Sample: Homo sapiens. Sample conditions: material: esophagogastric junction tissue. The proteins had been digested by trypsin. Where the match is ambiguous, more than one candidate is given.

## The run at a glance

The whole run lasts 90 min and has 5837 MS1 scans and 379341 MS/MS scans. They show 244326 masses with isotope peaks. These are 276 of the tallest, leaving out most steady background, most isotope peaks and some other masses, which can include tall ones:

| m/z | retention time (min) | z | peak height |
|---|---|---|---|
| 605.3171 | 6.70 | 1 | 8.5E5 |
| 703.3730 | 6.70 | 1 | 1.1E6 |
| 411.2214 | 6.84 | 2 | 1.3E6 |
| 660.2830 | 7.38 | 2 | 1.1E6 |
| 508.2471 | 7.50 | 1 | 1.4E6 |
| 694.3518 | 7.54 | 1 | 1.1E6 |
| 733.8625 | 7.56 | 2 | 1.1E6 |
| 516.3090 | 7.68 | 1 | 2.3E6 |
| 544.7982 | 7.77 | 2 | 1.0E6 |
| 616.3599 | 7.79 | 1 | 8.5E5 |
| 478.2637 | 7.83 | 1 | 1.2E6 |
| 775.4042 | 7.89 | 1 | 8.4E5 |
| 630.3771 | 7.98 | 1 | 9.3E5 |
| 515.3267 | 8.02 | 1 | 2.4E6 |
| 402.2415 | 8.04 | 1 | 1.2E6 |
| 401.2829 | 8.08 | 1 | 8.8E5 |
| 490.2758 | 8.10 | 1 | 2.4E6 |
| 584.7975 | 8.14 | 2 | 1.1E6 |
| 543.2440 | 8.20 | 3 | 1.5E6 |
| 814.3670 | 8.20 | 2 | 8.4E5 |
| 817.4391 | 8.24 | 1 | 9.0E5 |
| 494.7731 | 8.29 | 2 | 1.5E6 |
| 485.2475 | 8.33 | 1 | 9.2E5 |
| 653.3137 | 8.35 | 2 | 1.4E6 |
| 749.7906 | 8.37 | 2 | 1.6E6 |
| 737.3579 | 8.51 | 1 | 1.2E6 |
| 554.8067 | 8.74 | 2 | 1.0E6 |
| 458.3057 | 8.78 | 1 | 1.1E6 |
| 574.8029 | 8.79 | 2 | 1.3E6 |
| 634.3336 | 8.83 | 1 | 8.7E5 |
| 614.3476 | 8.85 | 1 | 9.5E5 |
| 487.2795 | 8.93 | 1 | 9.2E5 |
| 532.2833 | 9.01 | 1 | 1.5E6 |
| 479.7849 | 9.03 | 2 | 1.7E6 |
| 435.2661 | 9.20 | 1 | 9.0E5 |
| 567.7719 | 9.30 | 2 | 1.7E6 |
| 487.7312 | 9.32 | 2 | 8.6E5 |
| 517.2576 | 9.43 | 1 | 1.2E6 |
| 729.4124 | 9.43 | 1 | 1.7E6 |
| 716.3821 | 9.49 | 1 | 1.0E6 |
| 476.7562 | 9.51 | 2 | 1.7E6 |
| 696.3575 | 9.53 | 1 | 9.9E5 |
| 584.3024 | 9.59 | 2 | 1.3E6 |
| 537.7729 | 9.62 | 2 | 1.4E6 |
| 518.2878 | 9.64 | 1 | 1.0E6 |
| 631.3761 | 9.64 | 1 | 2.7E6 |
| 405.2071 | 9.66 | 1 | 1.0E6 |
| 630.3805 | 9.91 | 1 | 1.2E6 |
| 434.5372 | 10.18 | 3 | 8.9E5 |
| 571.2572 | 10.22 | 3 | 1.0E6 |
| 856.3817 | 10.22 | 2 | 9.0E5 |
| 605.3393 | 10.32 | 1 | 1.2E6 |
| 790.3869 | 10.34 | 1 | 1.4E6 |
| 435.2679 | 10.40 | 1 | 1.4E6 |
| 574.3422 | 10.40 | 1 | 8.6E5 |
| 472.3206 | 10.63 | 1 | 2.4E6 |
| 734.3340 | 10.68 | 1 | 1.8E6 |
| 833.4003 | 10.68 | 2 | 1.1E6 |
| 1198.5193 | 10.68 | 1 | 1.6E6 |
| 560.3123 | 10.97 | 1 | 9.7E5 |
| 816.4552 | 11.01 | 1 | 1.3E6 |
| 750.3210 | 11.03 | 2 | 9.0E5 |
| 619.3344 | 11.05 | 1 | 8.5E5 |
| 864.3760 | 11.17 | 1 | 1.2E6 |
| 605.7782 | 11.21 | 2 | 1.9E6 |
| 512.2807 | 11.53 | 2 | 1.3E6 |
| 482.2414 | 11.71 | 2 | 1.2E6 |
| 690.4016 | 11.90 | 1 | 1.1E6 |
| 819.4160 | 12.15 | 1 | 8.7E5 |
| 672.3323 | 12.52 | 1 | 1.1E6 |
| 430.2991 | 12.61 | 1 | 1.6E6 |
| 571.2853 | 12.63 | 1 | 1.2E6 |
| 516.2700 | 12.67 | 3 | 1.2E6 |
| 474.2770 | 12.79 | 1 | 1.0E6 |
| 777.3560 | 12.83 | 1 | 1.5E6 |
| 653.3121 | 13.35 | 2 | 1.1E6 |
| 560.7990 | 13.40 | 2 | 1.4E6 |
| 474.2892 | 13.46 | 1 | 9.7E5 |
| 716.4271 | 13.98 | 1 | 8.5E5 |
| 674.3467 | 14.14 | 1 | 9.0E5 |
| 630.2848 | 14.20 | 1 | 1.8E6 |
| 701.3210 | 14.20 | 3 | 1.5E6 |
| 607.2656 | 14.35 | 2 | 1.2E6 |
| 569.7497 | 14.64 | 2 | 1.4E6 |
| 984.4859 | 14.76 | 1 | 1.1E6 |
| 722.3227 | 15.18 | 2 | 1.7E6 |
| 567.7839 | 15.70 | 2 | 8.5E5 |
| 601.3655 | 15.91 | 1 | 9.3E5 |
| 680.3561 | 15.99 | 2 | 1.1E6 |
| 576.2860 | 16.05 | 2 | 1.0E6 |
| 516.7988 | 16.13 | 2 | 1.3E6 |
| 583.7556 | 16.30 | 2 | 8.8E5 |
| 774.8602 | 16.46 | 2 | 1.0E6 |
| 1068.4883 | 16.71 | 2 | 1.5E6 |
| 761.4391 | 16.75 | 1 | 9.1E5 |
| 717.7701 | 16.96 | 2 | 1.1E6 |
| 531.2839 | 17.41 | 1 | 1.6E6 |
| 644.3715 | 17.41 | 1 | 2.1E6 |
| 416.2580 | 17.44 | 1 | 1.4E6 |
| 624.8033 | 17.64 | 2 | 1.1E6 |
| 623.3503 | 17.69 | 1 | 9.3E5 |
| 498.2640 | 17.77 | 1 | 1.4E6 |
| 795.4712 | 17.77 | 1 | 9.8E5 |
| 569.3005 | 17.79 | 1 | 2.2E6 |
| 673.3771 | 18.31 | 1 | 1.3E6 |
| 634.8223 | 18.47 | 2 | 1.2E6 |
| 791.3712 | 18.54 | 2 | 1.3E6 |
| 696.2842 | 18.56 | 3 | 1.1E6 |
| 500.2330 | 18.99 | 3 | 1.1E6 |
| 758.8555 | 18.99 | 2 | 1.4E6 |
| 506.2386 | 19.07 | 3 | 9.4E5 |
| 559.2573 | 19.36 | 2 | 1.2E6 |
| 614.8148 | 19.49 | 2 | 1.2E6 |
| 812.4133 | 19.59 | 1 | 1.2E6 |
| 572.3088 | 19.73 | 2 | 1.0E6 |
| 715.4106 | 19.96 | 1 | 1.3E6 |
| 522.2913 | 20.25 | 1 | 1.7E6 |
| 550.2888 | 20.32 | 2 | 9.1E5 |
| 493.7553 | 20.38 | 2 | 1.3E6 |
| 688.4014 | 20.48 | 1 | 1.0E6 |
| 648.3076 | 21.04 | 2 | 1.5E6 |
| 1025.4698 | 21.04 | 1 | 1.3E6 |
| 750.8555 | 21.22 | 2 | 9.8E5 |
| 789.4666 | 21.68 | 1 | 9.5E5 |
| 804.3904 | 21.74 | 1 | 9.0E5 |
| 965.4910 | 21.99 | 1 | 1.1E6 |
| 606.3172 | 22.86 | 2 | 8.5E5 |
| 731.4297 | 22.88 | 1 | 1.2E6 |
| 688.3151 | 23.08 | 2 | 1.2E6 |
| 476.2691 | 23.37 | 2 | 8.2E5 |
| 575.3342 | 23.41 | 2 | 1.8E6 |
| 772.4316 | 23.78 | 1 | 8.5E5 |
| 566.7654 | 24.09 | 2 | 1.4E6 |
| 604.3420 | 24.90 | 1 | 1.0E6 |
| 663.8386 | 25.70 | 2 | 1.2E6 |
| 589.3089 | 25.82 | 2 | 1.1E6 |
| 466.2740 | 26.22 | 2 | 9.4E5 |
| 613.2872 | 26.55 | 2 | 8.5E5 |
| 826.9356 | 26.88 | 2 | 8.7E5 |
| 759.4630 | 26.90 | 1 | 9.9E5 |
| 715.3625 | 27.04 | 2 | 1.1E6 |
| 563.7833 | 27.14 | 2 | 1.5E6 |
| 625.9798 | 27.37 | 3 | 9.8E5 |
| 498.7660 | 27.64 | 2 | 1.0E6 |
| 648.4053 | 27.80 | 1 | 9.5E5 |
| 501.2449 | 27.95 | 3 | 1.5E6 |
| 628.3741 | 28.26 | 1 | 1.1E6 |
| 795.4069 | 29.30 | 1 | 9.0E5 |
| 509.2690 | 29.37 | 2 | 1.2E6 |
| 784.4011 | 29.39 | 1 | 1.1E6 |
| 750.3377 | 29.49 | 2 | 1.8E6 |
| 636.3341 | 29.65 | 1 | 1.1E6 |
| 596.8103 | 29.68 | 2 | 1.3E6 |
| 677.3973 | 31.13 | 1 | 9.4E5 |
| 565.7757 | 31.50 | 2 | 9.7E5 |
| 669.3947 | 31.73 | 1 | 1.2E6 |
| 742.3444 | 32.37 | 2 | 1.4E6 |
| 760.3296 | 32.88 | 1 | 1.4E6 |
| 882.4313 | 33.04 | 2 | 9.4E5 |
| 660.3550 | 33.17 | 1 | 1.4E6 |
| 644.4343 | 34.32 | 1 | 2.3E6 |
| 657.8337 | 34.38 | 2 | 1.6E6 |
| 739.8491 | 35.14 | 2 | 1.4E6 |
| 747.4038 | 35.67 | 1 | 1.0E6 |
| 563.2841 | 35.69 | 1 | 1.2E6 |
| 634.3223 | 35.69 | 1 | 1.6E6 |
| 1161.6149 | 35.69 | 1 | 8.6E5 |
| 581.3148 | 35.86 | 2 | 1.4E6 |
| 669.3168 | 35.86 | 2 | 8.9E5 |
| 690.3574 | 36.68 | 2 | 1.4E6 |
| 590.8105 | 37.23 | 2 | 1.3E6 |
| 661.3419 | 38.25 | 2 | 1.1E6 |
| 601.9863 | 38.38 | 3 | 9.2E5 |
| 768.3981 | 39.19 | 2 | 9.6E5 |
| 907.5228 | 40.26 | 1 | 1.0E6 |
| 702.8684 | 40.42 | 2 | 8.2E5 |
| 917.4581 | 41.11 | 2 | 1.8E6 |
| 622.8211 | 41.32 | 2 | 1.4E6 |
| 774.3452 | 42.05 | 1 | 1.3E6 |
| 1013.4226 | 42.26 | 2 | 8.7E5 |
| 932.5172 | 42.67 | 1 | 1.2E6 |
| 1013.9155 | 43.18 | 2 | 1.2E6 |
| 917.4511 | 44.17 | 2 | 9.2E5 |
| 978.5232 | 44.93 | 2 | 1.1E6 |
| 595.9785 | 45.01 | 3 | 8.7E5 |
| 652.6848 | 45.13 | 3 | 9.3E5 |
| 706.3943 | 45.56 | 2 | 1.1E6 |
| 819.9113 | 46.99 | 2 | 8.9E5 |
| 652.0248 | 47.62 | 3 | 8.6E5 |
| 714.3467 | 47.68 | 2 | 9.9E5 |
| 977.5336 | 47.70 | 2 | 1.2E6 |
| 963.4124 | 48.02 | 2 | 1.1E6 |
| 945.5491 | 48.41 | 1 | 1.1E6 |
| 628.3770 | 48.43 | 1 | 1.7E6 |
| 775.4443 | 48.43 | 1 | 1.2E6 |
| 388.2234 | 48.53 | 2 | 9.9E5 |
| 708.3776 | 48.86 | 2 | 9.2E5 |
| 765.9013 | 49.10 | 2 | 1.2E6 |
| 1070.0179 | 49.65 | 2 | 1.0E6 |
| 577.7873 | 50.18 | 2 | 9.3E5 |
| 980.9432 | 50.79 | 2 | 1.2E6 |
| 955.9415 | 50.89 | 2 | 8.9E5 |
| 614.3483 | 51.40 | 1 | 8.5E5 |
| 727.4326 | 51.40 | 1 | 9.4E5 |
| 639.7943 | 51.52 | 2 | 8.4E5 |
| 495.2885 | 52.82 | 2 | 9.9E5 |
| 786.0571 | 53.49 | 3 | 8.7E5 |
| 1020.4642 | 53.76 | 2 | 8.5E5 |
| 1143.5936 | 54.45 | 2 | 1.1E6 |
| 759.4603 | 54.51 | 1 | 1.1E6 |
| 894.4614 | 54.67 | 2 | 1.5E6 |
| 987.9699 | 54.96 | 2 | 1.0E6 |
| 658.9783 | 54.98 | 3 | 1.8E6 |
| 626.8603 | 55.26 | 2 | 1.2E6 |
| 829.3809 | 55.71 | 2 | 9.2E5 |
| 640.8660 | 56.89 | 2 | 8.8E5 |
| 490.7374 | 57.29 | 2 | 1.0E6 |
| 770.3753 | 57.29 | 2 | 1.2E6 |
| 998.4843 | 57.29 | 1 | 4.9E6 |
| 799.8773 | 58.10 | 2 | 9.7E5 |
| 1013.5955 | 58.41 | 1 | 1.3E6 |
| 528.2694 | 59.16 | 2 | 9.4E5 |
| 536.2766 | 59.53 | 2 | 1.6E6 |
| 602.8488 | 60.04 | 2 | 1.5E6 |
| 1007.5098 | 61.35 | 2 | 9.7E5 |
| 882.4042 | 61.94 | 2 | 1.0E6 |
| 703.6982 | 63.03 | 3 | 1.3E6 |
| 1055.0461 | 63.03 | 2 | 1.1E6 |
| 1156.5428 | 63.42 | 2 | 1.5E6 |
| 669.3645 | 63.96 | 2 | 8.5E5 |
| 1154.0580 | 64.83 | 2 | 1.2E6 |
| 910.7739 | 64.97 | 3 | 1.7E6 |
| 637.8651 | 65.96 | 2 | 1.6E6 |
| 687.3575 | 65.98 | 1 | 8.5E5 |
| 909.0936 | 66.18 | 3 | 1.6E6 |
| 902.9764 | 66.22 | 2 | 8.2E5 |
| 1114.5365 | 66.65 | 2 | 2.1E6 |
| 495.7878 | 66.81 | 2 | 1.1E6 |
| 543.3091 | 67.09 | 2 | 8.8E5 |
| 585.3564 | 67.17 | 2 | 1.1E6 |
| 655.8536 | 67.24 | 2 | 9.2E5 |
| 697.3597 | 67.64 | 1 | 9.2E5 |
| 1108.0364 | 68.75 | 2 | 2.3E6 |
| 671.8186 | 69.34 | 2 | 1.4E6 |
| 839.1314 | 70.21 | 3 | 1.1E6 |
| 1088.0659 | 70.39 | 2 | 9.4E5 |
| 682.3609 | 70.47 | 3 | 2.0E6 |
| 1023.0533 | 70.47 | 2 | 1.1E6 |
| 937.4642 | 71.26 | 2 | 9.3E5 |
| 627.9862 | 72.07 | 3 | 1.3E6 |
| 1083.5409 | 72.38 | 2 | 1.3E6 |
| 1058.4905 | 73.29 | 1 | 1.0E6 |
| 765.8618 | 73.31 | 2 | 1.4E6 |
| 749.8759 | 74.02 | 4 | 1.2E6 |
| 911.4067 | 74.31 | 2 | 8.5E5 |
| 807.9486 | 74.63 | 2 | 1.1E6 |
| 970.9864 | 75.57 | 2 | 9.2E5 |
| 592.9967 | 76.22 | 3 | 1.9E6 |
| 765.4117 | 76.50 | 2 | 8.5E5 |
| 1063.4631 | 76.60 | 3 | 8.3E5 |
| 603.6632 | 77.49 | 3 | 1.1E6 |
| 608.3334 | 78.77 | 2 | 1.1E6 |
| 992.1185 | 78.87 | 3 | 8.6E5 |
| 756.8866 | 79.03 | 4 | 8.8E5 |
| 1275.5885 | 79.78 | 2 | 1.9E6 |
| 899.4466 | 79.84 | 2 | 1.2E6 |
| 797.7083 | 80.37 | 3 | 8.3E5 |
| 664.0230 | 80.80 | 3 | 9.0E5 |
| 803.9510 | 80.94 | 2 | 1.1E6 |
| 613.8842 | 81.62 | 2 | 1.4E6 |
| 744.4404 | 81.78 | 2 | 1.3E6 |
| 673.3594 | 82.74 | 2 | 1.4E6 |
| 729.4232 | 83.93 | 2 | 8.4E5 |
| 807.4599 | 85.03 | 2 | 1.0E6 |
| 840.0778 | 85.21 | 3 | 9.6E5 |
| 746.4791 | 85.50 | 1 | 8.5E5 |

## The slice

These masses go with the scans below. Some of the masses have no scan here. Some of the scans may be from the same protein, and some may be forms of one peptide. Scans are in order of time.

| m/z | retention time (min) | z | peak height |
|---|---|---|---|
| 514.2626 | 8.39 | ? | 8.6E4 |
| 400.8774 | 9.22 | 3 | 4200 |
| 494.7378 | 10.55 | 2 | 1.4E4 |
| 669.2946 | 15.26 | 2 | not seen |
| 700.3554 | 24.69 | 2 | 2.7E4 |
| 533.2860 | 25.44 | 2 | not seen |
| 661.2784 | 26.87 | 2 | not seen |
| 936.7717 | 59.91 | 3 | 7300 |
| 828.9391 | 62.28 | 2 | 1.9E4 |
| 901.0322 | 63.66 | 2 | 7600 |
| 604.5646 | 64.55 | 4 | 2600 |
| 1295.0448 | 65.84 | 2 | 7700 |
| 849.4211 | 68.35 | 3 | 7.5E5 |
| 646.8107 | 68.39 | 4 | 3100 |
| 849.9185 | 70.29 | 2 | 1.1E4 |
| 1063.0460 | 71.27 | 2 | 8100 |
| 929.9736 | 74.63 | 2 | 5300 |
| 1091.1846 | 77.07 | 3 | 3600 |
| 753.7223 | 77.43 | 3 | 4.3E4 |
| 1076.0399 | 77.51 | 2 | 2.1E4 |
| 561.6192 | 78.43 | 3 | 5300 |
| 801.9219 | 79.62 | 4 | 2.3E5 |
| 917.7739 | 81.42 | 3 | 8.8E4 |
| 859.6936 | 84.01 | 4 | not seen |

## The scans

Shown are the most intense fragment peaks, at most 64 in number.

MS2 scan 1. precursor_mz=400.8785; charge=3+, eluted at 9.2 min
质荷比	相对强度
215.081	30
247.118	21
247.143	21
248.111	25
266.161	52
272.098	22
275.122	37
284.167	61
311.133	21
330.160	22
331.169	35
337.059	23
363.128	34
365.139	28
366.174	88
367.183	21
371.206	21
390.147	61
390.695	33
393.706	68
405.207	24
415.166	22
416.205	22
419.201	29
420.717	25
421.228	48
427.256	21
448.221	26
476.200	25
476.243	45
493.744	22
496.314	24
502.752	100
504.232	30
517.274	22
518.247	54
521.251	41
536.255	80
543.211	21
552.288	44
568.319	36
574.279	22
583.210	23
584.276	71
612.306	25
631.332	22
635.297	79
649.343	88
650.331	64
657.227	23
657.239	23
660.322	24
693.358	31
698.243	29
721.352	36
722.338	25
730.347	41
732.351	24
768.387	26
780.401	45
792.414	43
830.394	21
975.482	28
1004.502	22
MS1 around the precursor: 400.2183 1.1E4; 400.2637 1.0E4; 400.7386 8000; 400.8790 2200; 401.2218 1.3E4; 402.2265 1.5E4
Proposed peptide: PVFAHLDHHK - confident
From: Protein EFR3 homolog A (EFR3A, Q14156)
Fragment matches: 284.167 (y2); 421.228 (y3); 536.255 (y4); 649.343 (y5); 393.706 (y6 2+); 1004.502 (y8); 502.752 (y8 2+); 552.288 (b5); 780.401 (b7); 266.161 (y2-H2O); 518.247 (y4-H2O); 631.332 (y5-H2O); 768.387 (y6-H2O); 420.717 (y7-NH3 2+); 493.744 (y8-H2O 2+); 366.174 (internal-HLD); 390.147 (internal-DHH)

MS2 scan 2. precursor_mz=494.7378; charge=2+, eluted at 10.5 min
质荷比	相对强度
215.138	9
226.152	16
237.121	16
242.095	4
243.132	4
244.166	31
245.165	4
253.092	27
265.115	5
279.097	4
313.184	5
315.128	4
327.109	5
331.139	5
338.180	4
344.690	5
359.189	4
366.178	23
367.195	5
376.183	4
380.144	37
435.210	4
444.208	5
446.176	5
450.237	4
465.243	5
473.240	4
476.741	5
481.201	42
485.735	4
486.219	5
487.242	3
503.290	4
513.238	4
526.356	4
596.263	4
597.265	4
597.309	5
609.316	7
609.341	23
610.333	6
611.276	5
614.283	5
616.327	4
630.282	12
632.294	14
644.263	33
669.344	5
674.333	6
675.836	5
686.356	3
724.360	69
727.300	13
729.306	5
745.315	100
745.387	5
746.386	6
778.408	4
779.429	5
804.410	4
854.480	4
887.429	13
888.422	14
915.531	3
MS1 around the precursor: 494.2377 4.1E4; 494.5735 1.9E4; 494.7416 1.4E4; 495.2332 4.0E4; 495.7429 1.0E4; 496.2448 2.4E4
Proposed peptide: TYDIHDPK - confident
From: Protein odr-4 homolog (ODR4, Q5SWX8)
Fragment matches: 244.166 (y2); 359.189 (y3); 609.341 (y5); 724.360 (y6); 887.429 (y7); 444.208 (y7 2+); 265.115 (b2); 380.144 (b3); 630.282 (b5); 745.315 (b6); 226.152 (y2-H2O); 435.210 (y7-H2O 2+); 727.300 (b6-H2O); 237.121 (a2); 485.735 (prec-H2O 2+); 486.219 (prec-NH3 2+); 253.092 (internal-HD); 279.097 (internal-YD); 366.178 (internal-DIH); 481.201 (internal-DIHD)

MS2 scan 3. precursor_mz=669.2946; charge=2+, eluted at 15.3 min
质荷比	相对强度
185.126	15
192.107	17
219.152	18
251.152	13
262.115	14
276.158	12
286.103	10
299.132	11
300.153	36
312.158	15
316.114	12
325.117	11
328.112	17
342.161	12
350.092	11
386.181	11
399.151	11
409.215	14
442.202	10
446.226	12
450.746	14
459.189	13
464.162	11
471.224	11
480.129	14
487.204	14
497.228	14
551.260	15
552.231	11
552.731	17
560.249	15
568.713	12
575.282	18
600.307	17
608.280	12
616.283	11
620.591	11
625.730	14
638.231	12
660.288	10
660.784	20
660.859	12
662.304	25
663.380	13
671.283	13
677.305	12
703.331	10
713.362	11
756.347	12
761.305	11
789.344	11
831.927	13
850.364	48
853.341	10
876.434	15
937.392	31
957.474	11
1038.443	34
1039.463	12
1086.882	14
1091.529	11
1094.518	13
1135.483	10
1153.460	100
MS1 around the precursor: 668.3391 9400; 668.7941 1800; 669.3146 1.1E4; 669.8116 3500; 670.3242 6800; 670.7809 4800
Proposed peptide: AIDTSGMEEQEK - confident
From: Protein EFR3 homolog A (EFR3A, Q14156)
Fragment matches: 276.158 (y2); 662.304 (y5); 850.364 (y7); 937.392 (y8); 1038.443 (y9); 1153.460 (y10); 185.126 (b2); 300.153 (b3); 660.288 (prec-H2O 2+); 660.784 (prec-NH3 2+)

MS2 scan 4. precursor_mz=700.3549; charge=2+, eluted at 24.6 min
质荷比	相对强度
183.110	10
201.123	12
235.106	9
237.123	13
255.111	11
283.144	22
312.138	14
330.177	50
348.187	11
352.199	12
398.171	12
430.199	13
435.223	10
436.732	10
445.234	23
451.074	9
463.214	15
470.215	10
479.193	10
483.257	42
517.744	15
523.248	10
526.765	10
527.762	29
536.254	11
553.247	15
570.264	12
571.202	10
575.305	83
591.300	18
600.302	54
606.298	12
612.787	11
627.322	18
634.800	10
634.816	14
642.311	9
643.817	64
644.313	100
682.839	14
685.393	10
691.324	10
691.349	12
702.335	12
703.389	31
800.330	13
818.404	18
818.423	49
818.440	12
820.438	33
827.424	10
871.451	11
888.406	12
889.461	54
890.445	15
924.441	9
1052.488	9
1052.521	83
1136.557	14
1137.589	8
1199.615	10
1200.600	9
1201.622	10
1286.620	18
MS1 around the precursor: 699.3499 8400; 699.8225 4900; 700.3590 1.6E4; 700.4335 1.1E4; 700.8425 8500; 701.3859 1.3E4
Proposed peptide: LSFYADKPETTK - confident
From: Alpha-1-acid glycoprotein 2 (ORM2, P19652)
Fragment matches: 575.305 (y5); 703.389 (y6); 352.199 (y6 2+); 818.423 (y7); 889.461 (y8); 445.234 (y8 2+); 1052.521 (y9); 526.765 (y9 2+); 600.302 (y10 2+); 1286.620 (y11); 643.817 (y11 2+); 201.123 (b2); 348.187 (b3); 685.393 (y6-H2O); 871.451 (y8-H2O); 591.300 (y10-H2O 2+); 634.816 (y11-H2O 2+); 183.110 (b2-H2O); 330.177 (b3-H2O); 517.744 (b9-NH3 2+); 691.349 (prec-H2O 2+); 235.106 (internal-SF); 398.171 (internal-SFY); 644.313 (y11 2+ isotope)

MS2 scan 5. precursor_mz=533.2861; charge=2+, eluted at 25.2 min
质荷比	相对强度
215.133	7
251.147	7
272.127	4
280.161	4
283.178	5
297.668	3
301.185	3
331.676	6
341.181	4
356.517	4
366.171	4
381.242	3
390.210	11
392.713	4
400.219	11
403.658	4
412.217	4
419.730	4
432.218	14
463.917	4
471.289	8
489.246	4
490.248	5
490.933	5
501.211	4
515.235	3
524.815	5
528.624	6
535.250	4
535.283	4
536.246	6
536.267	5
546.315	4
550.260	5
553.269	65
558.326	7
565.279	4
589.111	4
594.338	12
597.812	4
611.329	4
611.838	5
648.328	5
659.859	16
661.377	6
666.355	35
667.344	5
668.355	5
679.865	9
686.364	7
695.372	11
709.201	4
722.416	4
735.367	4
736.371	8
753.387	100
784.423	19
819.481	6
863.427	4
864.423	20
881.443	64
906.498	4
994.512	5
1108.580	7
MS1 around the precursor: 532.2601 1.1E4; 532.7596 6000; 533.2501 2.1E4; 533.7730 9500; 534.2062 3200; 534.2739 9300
Proposed peptide: ALQSLYTNR - confident
From: Cohesin subunit SA-1 (STAG1, Q8WVM7)
Fragment matches: 390.210 (y3); 553.269 (y4); 666.355 (y5); 753.387 (y6); 881.443 (y7); 400.219 (b4); 536.246 (y4-NH3); 735.367 (y6-H2O); 736.371 (y6-NH3); 863.427 (y7-H2O); 864.423 (y7-NH3); 432.218 (y7-H2O 2+); 489.246 (y8-NH3 2+)

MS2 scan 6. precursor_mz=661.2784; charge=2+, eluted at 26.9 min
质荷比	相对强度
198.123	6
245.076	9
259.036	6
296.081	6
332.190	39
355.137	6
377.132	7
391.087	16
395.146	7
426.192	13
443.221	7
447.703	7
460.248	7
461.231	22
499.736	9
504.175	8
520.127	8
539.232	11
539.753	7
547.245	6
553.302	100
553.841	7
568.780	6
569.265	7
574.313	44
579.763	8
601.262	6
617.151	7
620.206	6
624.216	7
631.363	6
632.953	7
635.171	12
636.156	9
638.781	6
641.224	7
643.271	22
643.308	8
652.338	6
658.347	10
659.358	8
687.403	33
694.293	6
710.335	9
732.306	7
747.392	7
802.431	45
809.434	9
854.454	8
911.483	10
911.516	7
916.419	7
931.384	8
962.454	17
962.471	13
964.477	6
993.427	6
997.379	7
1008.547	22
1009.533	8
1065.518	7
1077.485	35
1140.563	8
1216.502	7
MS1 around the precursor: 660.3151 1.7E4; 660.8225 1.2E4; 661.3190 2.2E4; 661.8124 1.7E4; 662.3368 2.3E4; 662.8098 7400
Proposed peptide: DEDC(cam)DLLEGQK - confident
From: Protein odr-4 homolog (ODR4, Q5SWX8)
Fragment matches: 332.190 (y3); 461.231 (y4); 574.313 (y5); 687.403 (y6); 802.431 (y7); 962.454 (y8); 1077.485 (y9); 245.076 (b2); 520.127 (b4); 635.171 (b5); 443.221 (y4-H2O); 617.151 (b5-H2O); 391.087 (internal-DC(cam)D); 504.175 (internal-DC(cam)DL)

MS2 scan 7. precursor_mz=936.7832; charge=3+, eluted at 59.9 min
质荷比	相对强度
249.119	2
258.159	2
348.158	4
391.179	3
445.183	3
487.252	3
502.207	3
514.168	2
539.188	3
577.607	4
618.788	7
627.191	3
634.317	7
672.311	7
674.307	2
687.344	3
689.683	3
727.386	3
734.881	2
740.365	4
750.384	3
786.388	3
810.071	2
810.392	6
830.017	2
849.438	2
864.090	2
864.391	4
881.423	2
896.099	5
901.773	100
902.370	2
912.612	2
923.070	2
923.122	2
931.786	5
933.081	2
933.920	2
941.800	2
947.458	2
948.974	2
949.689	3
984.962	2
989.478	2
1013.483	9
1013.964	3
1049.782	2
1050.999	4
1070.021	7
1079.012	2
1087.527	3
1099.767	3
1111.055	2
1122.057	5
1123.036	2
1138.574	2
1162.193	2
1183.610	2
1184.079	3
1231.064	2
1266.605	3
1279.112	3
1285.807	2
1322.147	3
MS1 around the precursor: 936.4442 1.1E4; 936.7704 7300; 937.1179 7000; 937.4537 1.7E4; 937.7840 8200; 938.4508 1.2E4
Proposed peptide: FEALAAHDALVELSGAM(cam)NTTAC(cam)SLMK - unlikely
From: Fumarate hydratase, mitochondrial (FH, P07954), if the peptide is right
Fragment matches: 810.392 (y7); 1266.605 (y24 2+); 348.158 (b3); 740.365 (b7); 1138.574 (b11); 634.317 (b12 2+); 1322.147 (y25-H2O 2+); 249.119 (a2)

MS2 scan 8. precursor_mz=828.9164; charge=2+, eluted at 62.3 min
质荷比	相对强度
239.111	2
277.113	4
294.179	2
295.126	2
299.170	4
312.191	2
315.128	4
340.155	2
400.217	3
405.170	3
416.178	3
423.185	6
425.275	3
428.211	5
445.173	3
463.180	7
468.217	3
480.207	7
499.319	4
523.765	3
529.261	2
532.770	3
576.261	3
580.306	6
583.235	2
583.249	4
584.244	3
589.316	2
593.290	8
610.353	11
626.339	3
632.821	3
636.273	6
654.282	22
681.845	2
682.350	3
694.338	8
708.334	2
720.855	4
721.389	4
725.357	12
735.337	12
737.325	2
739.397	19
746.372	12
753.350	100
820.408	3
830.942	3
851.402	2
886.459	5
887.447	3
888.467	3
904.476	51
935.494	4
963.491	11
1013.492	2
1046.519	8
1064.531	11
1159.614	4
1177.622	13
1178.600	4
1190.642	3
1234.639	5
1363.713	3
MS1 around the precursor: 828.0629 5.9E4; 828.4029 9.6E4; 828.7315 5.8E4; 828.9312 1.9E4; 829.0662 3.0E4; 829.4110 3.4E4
Proposed peptide: THTQDAVPLTLGQEF - confident
From: Fumarate hydratase, mitochondrial (FH, P07954)
Fragment matches: 295.126 (y2); 423.185 (y3); 480.207 (y4); 593.290 (y5); 694.338 (y6); 904.476 (y8); 239.111 (b2); 468.217 (b4); 583.249 (b5); 654.282 (b6); 753.350 (b7); 963.491 (b9); 1064.531 (b10); 532.770 (b10 2+); 1177.622 (b11); 589.316 (b11 2+); 1234.639 (b12); 681.845 (b13 2+); 746.372 (b14 2+); 277.113 (y2-H2O); 405.170 (y3-H2O); 463.180 (y4-NH3); 576.261 (y5-NH3); 886.459 (y8-H2O); 887.447 (y8-NH3); 636.273 (b6-H2O); 735.337 (b7-H2O); 1046.519 (b10-H2O); 523.765 (b10-H2O 2+); 1159.614 (b11-H2O); 580.306 (b11-H2O 2+); 725.357 (a7); 935.494 (a9); 820.408 (prec-NH3 2+); 294.179 (internal-PLT-H2O); 299.170 (internal-LGQ); 312.191 (internal-PLT); 315.128 (internal-QDA); 400.217 (internal-TLGQ); 416.178 (internal-TQDA); 425.275 (internal-PLTL); 428.211 (internal-LGQE); 610.353 (internal-PLTLGQ); 682.350 (b13 2+ isotope)

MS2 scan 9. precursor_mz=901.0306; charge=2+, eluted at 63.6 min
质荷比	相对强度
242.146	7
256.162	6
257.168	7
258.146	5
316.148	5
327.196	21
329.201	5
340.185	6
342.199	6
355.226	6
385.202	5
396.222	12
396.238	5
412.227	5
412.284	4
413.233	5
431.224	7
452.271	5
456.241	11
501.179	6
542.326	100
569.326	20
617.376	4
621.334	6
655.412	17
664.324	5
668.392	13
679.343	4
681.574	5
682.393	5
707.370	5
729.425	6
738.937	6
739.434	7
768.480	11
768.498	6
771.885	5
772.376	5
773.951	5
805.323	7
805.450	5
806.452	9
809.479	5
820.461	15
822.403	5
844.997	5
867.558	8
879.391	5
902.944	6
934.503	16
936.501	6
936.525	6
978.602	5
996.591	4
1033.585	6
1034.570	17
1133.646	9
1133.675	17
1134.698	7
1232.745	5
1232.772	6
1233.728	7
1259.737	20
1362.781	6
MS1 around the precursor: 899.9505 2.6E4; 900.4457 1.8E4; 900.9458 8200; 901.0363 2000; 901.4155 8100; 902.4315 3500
Proposed peptide: IAAAIEVHEVLLPGLQK - confident
From: Fumarate hydratase, mitochondrial (FH, P07954)
Fragment matches: 542.326 (y5); 655.412 (y6); 768.498 (y7); 867.558 (y8); 996.591 (y9); 1133.675 (y10); 1232.745 (y11); 256.162 (b3); 569.326 (b6); 668.392 (b7); 805.450 (b8); 934.503 (b9); 1033.585 (b10); 1259.737 (b12); 258.146 (y2-NH3); 978.602 (y9-H2O); 729.425 (y13-NH3 2+); 342.199 (internal-IEV); 396.222 (internal-PGLQ)

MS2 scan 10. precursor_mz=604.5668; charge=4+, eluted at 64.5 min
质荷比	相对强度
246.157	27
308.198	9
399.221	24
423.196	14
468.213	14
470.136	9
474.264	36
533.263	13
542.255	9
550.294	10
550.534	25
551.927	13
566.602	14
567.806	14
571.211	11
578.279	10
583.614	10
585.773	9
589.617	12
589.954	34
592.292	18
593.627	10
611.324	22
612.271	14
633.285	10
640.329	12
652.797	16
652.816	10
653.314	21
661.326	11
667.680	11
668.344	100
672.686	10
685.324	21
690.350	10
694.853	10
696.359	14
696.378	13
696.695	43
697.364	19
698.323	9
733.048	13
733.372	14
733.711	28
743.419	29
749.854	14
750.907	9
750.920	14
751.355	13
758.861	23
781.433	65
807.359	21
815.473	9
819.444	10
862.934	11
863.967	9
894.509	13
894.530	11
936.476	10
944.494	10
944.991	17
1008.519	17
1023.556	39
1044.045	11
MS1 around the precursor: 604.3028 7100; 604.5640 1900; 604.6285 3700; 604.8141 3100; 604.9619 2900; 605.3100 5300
Proposed peptide: SIQAQYSHHVIQEILGHLDAR - confident
From: Protein EFR3 homolog A (EFR3A, Q14156)
Fragment matches: 246.157 (y2); 474.264 (y4); 611.324 (y5); 668.344 (y6); 781.433 (y7); 894.509 (y8); 1023.556 (y9); 750.920 (y13 2+); 819.444 (y14 2+); 944.494 (y16 2+); 1008.519 (y17 2+); 672.686 (y17 3+); 1044.045 (y18 2+); 696.359 (y18 3+); 567.806 (y10-NH3 2+); 423.196 (internal-GHLD); 944.991 (y16 2+ isotope)

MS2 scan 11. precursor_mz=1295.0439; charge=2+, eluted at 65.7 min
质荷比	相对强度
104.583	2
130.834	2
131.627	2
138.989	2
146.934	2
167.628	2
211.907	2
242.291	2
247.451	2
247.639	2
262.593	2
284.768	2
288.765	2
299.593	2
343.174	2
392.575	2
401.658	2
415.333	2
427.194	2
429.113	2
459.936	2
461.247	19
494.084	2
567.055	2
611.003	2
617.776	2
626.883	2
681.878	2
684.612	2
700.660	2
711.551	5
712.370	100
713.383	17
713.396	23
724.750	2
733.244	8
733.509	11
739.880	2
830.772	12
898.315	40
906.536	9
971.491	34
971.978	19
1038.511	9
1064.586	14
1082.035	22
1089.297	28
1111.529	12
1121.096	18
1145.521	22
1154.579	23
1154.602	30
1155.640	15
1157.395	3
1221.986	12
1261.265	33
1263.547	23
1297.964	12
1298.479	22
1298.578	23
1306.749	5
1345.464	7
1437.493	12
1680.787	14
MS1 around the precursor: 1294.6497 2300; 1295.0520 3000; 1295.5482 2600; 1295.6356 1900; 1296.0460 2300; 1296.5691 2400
Proposed peptide: M(ox)TEEFDEDSGDYPLTMPGPQWK - possible
From: Cohesin subunit SA-1 (STAG1, Q8WVM7), if the peptide is right
Fragment matches: 461.247 (y3); 712.370 (y6); 1154.602 (y10); 898.315 (b7); 1157.395 (b10)

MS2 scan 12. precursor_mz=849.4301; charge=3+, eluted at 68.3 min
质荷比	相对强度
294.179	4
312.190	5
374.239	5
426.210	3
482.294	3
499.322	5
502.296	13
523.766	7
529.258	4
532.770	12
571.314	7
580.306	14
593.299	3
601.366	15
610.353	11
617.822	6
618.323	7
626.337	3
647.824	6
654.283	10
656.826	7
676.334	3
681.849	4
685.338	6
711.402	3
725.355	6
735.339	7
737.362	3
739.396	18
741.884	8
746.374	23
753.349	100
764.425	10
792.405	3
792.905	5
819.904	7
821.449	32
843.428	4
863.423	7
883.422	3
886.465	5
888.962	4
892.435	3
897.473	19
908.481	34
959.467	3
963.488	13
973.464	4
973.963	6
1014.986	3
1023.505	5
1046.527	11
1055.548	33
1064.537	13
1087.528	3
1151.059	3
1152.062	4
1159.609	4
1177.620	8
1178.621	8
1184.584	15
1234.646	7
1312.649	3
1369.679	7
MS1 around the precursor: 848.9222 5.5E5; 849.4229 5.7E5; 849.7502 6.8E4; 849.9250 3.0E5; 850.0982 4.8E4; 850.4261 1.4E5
Compared with scan 8, the neutral mass is about 889.45 Da heavier. The peaks in common include that scan's b7, b9, b10, b10 2+, b11, b12, b13 2+ and b14 2+. Shifted by that mass: scan 8's y2 to 1184.584 (y10 here), y3 to 1312.649 (y11 here), y4 to 1369.679 (y12 here).
Proposed peptide: THTQDAVPLTLGQEFSGYVQQVK - confident
From: Fumarate hydratase, mitochondrial (FH, P07954)
Fragment matches: 374.239 (y3); 502.296 (y4); 601.366 (y5); 764.425 (y6); 821.449 (y7); 908.481 (y8); 1055.548 (y9); 1184.584 (y10); 1312.649 (y11); 656.826 (y11 2+); 1369.679 (y12); 685.338 (y12 2+); 741.884 (y13 2+); 792.405 (y14 2+); 897.473 (y16 2+); 654.283 (b6); 753.349 (b7); 963.488 (b9); 1064.537 (b10); 532.770 (b10 2+); 1177.620 (b11); 1234.646 (b12); 617.822 (b12 2+); 681.849 (b13 2+); 746.374 (b14 2+); 819.904 (b15 2+); 863.423 (b16 2+); 973.464 (b18 2+); 1151.059 (b21 2+); 647.824 (y11-H2O 2+); 676.334 (y12-H2O 2+); 888.962 (y16-NH3 2+); 735.339 (b7-H2O); 1046.527 (b10-H2O); 523.766 (b10-H2O 2+); 1159.609 (b11-H2O); 580.306 (b11-H2O 2+); 737.362 (b14-H2O 2+); 883.422 (b17-NH3 2+); 725.355 (a7); 843.428 (prec-H2O 3+); 294.179 (internal-PLT-H2O); 312.190 (internal-PLT); 482.294 (internal-PLTLG); 610.353 (internal-PLTLGQ); 618.323 (b12 2+ isotope); 792.905 (y14 2+ isotope); 973.963 (b18 2+ isotope); 1178.621 (b11 isotope)

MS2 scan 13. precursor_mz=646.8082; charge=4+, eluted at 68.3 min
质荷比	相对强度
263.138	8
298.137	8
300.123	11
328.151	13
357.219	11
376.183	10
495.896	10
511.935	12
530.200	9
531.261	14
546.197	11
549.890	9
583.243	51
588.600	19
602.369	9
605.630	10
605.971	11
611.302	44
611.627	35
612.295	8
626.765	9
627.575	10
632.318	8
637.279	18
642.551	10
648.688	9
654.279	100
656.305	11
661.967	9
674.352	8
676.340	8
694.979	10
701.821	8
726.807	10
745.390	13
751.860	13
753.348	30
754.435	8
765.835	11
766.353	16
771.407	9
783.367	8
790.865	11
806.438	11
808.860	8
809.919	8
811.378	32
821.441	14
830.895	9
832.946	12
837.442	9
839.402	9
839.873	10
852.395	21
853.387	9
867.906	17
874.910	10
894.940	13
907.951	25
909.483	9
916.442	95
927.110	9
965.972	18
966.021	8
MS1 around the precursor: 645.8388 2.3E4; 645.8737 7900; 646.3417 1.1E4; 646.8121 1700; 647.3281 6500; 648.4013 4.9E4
Proposed peptide: THTQDAVPLTLGQEFSGYVQQVK and a calcium ion in place of two protons (+37.947 Da), position not fixed by the fragments - possible
From: Fumarate hydratase, mitochondrial (FH, P07954), if the peptide is right
Fragment matches: 821.441 (y7); 811.378 (y14 2+); 867.906 (y15 2+); 916.442 (y16 2+); 965.972 (y17 2+); 583.243 (b5); 654.279 (b6); 753.348 (b7); 642.551 (prec-NH3 4+); 263.138 (internal-YV)

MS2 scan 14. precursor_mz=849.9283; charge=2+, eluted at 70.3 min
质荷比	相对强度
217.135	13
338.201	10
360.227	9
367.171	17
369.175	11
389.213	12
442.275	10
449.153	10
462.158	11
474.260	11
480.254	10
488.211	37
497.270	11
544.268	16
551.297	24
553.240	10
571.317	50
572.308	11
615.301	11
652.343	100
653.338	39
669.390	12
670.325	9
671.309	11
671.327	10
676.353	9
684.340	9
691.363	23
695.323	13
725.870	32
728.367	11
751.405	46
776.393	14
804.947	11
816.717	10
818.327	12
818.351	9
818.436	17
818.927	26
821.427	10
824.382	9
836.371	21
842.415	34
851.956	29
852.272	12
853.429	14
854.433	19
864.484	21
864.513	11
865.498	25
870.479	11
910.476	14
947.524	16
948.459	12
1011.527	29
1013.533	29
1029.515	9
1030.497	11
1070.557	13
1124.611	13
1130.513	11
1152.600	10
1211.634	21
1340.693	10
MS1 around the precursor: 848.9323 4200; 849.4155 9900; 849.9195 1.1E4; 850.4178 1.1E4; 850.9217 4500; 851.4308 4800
Proposed peptide: LMNESLM(ox)LVTALNPH - confident
From: Fumarate hydratase, mitochondrial (FH, P07954)
Fragment matches: 367.171 (y3); 480.254 (y4); 551.297 (y5); 652.343 (y6); 751.405 (y7); 864.484 (y8); 1011.527 (y9); 1124.611 (y10); 1211.634 (y11); 1340.693 (y12); 488.211 (b4); 948.459 (b8); 947.524 (y9-CH4SO); 497.270 (y9-H2O 2+); 670.325 (b6-H2O); 671.309 (b6-NH3); 818.351 (b7-NH3); 1029.515 (b9-H2O); 1030.497 (b9-NH3); 217.135 (a2)

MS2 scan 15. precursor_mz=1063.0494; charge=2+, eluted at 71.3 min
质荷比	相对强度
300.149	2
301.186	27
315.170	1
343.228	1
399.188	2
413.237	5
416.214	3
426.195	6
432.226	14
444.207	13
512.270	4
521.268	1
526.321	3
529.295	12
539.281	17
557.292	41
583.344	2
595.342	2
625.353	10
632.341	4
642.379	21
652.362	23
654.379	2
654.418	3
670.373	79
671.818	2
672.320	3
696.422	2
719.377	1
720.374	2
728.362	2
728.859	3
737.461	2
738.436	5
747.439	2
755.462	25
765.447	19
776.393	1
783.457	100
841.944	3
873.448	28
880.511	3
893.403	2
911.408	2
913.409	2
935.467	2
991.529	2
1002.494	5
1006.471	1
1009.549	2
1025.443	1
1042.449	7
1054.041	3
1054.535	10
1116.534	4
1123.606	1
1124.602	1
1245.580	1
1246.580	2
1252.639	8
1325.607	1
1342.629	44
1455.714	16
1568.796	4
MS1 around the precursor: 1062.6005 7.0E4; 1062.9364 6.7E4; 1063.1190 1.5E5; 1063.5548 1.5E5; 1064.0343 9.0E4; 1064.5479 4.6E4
Proposed peptide: SGLGELILPENEPGSSIMPGK - confident
From: Fumarate hydratase, mitochondrial (FH, P07954)
Fragment matches: 301.186 (y3); 432.226 (y4); 632.341 (y6); 719.377 (y7); 776.393 (y8); 873.448 (y9); 1002.494 (y10); 1116.534 (y11); 1245.580 (y12); 1342.629 (y13); 671.818 (y13 2+); 1455.714 (y14); 728.362 (y14 2+); 1568.796 (y15); 315.170 (b4); 444.207 (b5); 557.292 (b6); 670.373 (b7); 783.457 (b8); 880.511 (b9); 1009.549 (b10); 1123.606 (b11); 1252.639 (b12); 1325.607 (y13-NH3); 426.195 (b5-H2O); 539.281 (b6-H2O); 652.362 (b7-H2O); 765.447 (b8-H2O); 416.214 (a5); 529.295 (a6); 642.379 (a7); 755.462 (a8); 1054.041 (prec-H2O 2+); 1054.535 (prec-NH3 2+); 413.237 (internal-LGEL); 672.320 (y13 2+ isotope); 728.859 (y14 2+ isotope); 1124.602 (b11 isotope); 1246.580 (y12 isotope)

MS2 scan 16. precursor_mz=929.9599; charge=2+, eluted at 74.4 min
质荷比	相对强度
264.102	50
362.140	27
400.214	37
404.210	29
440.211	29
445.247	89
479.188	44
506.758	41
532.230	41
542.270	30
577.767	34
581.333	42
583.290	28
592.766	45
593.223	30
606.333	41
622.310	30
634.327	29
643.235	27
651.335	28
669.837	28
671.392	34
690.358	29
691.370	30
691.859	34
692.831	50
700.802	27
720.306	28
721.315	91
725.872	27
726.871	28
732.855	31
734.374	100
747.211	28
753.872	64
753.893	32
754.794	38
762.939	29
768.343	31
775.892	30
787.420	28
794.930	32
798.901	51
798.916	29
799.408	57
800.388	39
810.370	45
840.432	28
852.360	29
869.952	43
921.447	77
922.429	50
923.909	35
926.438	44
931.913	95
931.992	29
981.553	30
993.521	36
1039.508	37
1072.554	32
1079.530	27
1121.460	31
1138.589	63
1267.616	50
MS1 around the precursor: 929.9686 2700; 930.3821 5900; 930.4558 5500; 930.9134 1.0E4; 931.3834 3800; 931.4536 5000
Proposed peptide: FEALAAHDALVELSGAMN - likely
From: Fumarate hydratase, mitochondrial (FH, P07954), if the peptide is right
Fragment matches: 264.102 (y2); 479.188 (y5); 721.315 (y7); 926.438 (b9); 1039.508 (b10); 1138.589 (b11); 1267.616 (b12); 634.327 (b12 2+); 734.374 (b14 2+); 753.893 (b15-H2O 2+); 921.447 (prec-NH3 2+)

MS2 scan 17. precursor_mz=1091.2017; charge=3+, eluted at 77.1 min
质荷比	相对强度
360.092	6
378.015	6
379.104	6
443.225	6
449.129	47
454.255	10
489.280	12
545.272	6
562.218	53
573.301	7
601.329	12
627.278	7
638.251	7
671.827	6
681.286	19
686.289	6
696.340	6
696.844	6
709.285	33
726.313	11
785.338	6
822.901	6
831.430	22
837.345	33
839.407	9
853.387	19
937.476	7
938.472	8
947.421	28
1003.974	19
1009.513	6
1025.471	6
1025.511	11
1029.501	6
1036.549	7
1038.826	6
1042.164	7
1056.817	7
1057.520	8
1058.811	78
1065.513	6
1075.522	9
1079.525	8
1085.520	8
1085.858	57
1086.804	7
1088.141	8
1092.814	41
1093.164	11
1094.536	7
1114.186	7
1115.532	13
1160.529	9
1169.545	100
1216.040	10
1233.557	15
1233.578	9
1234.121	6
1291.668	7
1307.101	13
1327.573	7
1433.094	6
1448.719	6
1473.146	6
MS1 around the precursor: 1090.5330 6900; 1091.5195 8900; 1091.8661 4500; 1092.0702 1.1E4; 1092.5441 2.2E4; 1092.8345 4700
Proposed peptide: LN(deam)DHFPLVVWQTGSGTQTNMNVNEVISNR - unlikely
From: Fumarate hydratase, mitochondrial (FH, P07954), if the peptide is right
Fragment matches: 489.280 (y4); 831.430 (y7); 1025.471 (y19 2+); 937.476 (b8); 1036.549 (b9); 1448.719 (b26 2+); 1085.520 (prec-NH3 3+); 938.472 (b8 isotope)

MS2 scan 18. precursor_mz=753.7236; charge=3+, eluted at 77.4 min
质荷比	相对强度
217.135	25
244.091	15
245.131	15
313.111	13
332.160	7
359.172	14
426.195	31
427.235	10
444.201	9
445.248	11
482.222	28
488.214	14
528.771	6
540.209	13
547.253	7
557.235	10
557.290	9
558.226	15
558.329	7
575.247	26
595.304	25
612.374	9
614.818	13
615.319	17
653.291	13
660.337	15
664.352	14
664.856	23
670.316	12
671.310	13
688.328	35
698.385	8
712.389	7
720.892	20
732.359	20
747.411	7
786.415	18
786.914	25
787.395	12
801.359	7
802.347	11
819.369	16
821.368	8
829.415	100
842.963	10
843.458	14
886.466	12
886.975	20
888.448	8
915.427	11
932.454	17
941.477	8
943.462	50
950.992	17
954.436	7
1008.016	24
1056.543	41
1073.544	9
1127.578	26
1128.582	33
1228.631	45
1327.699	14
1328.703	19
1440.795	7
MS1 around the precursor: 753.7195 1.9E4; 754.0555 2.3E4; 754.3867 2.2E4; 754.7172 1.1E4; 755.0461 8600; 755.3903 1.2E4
Proposed peptide: LMNESLMLVTALNPHIGYDK - confident
From: Fumarate hydratase, mitochondrial (FH, P07954)
Fragment matches: 482.222 (y4); 595.304 (y5); 732.359 (y6); 829.415 (y7); 943.462 (y8); 1056.543 (y9); 528.771 (y9 2+); 1127.578 (y10); 1228.631 (y11); 614.818 (y11 2+); 1327.699 (y12); 664.352 (y12 2+); 1440.795 (y13); 720.892 (y13 2+); 786.415 (y14 2+); 842.963 (y15 2+); 886.466 (y16 2+); 950.992 (y17 2+); 1008.016 (y18 2+); 1073.544 (y19 2+); 245.131 (b2); 359.172 (b3); 488.214 (b4); 575.247 (b5); 688.328 (b6); 819.369 (b7); 932.454 (b8); 712.389 (y13-NH3 2+); 557.235 (b5-H2O); 558.226 (b5-NH3); 670.316 (b6-H2O); 671.310 (b6-NH3); 801.359 (b7-H2O); 802.347 (b7-NH3); 915.427 (b8-NH3); 217.135 (a2); 547.253 (a5); 660.337 (a6); 244.091 (internal-NE); 332.160 (internal-SLM); 445.248 (internal-SLML); 615.319 (y11 2+ isotope); 786.914 (y14 2+ isotope); 843.458 (y15 2+ isotope); 886.975 (y16 2+ isotope); 1128.582 (y10 isotope); 1328.703 (y12 isotope)

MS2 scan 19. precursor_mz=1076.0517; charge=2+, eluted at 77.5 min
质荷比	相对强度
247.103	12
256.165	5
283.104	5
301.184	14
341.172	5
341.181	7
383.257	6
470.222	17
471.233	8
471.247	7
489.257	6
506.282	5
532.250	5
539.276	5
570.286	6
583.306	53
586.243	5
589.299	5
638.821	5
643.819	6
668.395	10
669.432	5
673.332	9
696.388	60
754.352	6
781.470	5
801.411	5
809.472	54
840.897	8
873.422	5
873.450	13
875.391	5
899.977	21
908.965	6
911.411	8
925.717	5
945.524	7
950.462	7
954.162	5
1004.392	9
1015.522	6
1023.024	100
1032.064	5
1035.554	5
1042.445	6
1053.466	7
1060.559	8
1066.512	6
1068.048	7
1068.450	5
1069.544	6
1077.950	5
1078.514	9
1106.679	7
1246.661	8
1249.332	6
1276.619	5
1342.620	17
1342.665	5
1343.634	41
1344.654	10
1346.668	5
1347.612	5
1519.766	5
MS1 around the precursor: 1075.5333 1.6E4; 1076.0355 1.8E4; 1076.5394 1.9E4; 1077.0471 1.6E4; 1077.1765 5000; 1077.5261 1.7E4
Proposed peptide: (+26)-SGLGELILPENEPGSSIMPGK - possible
From: Fumarate hydratase, mitochondrial (FH, P07954), if the peptide is right
Fragment matches: 301.184 (y3); 873.450 (y9); 1342.620 (y13); 341.181 (b4); 470.222 (b5); 583.306 (b6); 696.388 (b7); 809.472 (b8); 1035.554 (b10); 1519.766 (b15); 256.165 (a3); 668.395 (a7)

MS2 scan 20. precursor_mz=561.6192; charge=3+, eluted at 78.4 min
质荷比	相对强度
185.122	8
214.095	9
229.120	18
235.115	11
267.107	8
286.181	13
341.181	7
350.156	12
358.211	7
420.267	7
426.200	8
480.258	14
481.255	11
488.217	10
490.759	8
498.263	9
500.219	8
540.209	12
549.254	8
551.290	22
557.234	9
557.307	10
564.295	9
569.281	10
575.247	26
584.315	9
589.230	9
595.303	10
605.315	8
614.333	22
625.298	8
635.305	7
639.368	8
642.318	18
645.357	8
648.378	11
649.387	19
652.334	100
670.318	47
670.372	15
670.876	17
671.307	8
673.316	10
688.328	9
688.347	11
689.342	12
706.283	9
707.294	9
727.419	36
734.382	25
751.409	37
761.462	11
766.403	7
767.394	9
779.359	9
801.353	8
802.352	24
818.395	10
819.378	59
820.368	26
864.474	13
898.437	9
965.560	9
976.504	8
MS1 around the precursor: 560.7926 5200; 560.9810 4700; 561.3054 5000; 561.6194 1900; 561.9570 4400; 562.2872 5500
Relative to scan 14, this peptide measures about 16.01 Da lighter. The peaks in common include scan 14's b4, y4, y5, y6 and y7.
Proposed peptide: LMNESLMLVTALNPH - confident
From: Fumarate hydratase, mitochondrial (FH, P07954)
Fragment matches: 480.258 (y4); 551.290 (y5); 652.334 (y6); 751.409 (y7); 498.263 (y9 2+); 488.217 (b4); 575.247 (b5); 688.328 (b6); 819.378 (b7); 635.305 (y6-NH3); 734.382 (y7-NH3); 557.234 (b5-H2O); 670.318 (b6-H2O); 671.307 (b6-NH3); 801.353 (b7-H2O); 802.352 (b7-NH3); 358.211 (internal-LML)

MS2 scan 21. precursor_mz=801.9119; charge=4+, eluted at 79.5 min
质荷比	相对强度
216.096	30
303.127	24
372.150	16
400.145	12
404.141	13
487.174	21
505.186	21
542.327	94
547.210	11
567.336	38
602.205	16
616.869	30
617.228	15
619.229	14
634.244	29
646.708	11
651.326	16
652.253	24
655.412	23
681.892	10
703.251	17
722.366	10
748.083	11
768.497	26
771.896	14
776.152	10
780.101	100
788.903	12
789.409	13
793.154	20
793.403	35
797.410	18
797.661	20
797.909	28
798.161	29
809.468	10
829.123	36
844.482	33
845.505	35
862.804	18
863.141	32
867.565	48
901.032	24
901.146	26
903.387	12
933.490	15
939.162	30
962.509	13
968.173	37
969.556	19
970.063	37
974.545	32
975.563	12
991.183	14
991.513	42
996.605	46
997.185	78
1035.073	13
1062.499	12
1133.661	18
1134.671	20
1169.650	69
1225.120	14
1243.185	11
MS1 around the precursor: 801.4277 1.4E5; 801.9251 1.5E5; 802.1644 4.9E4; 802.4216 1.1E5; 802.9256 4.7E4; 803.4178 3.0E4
Compared with scan 9, this peptide measures about 1403.57 Da heavier. The peaks in common include scan 9's y5, y6, y7, y8, y9 and y10.
Proposed peptide: SQSSNDTFPTAMHIAAAIEVHEVLLPGLQK - confident
From: Fumarate hydratase, mitochondrial (FH, P07954)
Fragment matches: 542.327 (y5); 655.412 (y6); 768.497 (y7); 867.565 (y8); 996.605 (y9); 1133.661 (y10); 567.336 (y10 2+); 616.869 (y11 2+); 844.482 (y16 2+); 901.032 (y17 2+); 969.556 (y18 2+); 646.708 (y18 3+); 1035.073 (y19 2+); 1169.650 (y22 2+); 780.101 (y22 3+); 1243.185 (y23 2+); 829.123 (y23 3+); 862.804 (y24 3+); 901.146 (y25 3+); 939.162 (y26 3+); 968.173 (y27 3+); 997.185 (y28 3+); 216.096 (b2); 303.127 (b3); 619.229 (b6); 372.150 (b4-H2O); 487.174 (b5-NH3); 602.205 (b6-NH3); 703.251 (b7-NH3); 797.410 (prec-H2O 4+); 797.661 (prec-NH3 4+); 404.141 (internal-SSND); 651.326 (internal-PTAMHI); 797.909 (prec-NH3 4+ isotope); 798.161 (prec-NH3 4+ 2nd isotope); 863.141 (y24 3+ isotope); 970.063 (y18 2+ isotope); 1134.671 (y10 isotope)

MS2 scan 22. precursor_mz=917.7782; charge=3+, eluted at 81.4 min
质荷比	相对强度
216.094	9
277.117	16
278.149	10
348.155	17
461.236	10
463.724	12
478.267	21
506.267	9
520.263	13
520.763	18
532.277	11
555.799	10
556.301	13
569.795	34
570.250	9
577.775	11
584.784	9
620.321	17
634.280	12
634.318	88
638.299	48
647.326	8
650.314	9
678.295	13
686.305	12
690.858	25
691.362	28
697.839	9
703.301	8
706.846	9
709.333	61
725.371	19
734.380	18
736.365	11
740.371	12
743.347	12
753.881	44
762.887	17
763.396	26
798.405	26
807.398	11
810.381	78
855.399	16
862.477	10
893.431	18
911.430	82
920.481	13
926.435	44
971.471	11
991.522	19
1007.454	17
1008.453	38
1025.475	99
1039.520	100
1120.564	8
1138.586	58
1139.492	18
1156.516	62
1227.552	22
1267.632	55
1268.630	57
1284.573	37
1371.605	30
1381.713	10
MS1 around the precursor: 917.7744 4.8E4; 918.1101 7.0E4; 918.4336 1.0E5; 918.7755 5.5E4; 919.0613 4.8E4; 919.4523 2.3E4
Proposed peptide: FEALAAHDALVELSGAMNTTAC(cam)SLMK - confident
From: Fumarate hydratase, mitochondrial (FH, P07954)
Fragment matches: 278.149 (y2); 478.267 (y4); 638.299 (y5); 709.333 (y6); 810.381 (y7); 911.430 (y8); 1025.475 (y9); 1156.516 (y10); 1227.552 (y11); 1284.573 (y12); 1371.605 (y13); 686.305 (y13 2+); 277.117 (b2); 348.155 (b3); 461.236 (b4); 532.277 (b5); 740.371 (b7); 855.399 (b8); 926.435 (b9); 463.724 (b9 2+); 1039.520 (b10); 520.263 (b10 2+); 1138.586 (b11); 569.795 (b11 2+); 1267.632 (b12); 634.318 (b12 2+); 690.858 (b13 2+); 734.380 (b14 2+); 762.887 (b15 2+); 798.405 (b16 2+); 971.471 (b19 2+); 1007.454 (y9-H2O); 1008.453 (y9-NH3); 1139.492 (y10-NH3); 570.250 (y10-NH3 2+); 634.280 (y12-NH3 2+); 725.371 (b14-H2O 2+); 753.881 (b15-H2O 2+); 691.362 (b13 2+ isotope); 763.396 (b15 2+ isotope); 1268.630 (b12 isotope)

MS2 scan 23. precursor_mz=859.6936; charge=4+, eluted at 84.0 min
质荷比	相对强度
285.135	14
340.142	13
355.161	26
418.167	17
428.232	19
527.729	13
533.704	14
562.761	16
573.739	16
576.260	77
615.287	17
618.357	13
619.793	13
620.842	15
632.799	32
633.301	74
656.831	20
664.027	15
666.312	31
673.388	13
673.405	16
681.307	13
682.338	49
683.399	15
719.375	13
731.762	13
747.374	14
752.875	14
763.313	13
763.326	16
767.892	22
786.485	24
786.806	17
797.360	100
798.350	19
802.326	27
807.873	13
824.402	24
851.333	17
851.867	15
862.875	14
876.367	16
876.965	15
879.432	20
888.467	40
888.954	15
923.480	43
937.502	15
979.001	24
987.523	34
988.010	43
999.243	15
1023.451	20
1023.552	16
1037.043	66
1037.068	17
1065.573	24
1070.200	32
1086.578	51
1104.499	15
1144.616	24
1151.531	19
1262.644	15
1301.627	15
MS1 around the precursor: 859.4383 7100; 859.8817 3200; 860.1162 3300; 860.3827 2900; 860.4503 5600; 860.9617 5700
Proposed peptide: TGIEHGAMPEQIVVQALQC(cam)SHYSILWQLVK - probable
From: Cohesin subunit SA-1 (STAG1, Q8WVM7)
Fragment matches: 673.405 (y5); 786.485 (y6); 923.480 (y15 2+); 987.523 (y16 2+); 1037.043 (y17 2+); 1086.578 (y18 2+); 666.312 (b7); 797.360 (b8); 1023.451 (b10); 1151.531 (b11); 576.260 (b11 2+); 632.799 (b12 2+); 682.338 (b13 2+); 979.001 (y16-NH3 2+); 879.432 (b17-NH3 2+); 355.161 (internal-PEQ)

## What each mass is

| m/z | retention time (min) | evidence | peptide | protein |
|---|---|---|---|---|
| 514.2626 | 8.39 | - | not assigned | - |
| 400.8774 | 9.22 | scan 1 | PVFAHLDHHK | EFR3A |
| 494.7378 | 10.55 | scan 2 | TYDIHDPK | ODR4 |
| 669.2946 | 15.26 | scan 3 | AIDTSGMEEQEK | EFR3A |
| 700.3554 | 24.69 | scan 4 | LSFYADKPETTK | ORM2 |
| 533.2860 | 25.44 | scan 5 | ALQSLYTNR | STAG1 |
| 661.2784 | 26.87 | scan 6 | DEDC(cam)DLLEGQK | ODR4 |
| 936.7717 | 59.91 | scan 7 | FEALAAHDALVELSGAM(cam)NTTAC(cam)SLMK (only a guess) | FH, if the peptide is right |
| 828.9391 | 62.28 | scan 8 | THTQDAVPLTLGQEF | FH |
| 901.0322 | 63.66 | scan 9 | IAAAIEVHEVLLPGLQK | FH |
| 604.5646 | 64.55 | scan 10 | SIQAQYSHHVIQEILGHLDAR | EFR3A |
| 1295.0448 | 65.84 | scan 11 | M(ox)TEEFDEDSGDYPLTMPGPQWK (uncertain) | STAG1, if the peptide is right |
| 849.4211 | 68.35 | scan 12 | THTQDAVPLTLGQEFSGYVQQVK | FH |
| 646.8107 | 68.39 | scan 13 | THTQDAVPLTLGQEFSGYVQQVK plus a calcium ion in place of two protons (+37.947 Da), site not determined (only a guess) | FH, if the peptide is right |
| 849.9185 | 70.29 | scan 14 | LMNESLM(ox)LVTALNPH | FH |
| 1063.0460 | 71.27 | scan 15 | SGLGELILPENEPGSSIMPGK | FH |
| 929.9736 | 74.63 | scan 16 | FEALAAHDALVELSGAMN (uncertain) | FH, if the peptide is right |
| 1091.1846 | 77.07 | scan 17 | LN(deam)DHFPLVVWQTGSGTQTNMNVNEVISNR (only a guess) | FH, if the peptide is right |
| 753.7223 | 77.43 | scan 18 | LMNESLMLVTALNPHIGYDK | FH |
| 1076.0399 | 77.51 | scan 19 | (+26)-SGLGELILPENEPGSSIMPGK (only a guess) | FH, if the peptide is right |
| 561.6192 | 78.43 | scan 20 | LMNESLMLVTALNPH | FH |
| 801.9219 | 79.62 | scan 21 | SQSSNDTFPTAMHIAAAIEVHEVLLPGLQK | FH |
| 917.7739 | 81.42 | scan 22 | FEALAAHDALVELSGAMNTTAC(cam)SLMK | FH |
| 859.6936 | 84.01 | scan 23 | TGIEHGAMPEQIVVQALQC(cam)SHYSILWQLVK | STAG1 |

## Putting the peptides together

- Scans 1, 3 and 10: 3 peptides of Protein EFR3 homolog A (EFR3A, Q14156). These scans cover residues 256-265, 283-303 and 734-745 of its 821 residues.
- Scans 2 and 6: 2 peptides of Protein odr-4 homolog (ODR4, Q5SWX8). These scans cover residues 151-158 and 228-238 of its 454 residues.
- Scans 5 and 23: 2 peptides of Cohesin subunit SA-1 (STAG1, Q8WVM7). These scans cover residues 353-361 and 722-751 of its 1258 residues. Scan 11 may belong here too.
- Scans 8, 9, 12, 14, 15, 18, 20, 21 and 22: 8 peptides of Fumarate hydratase, mitochondrial (FH, P07954). These scans cover residues 184-213, 234-256, 312-337, 351-371 and 448-467 of its 510 residues. Scans 7, 13, 16, 17 and 19 may belong here too.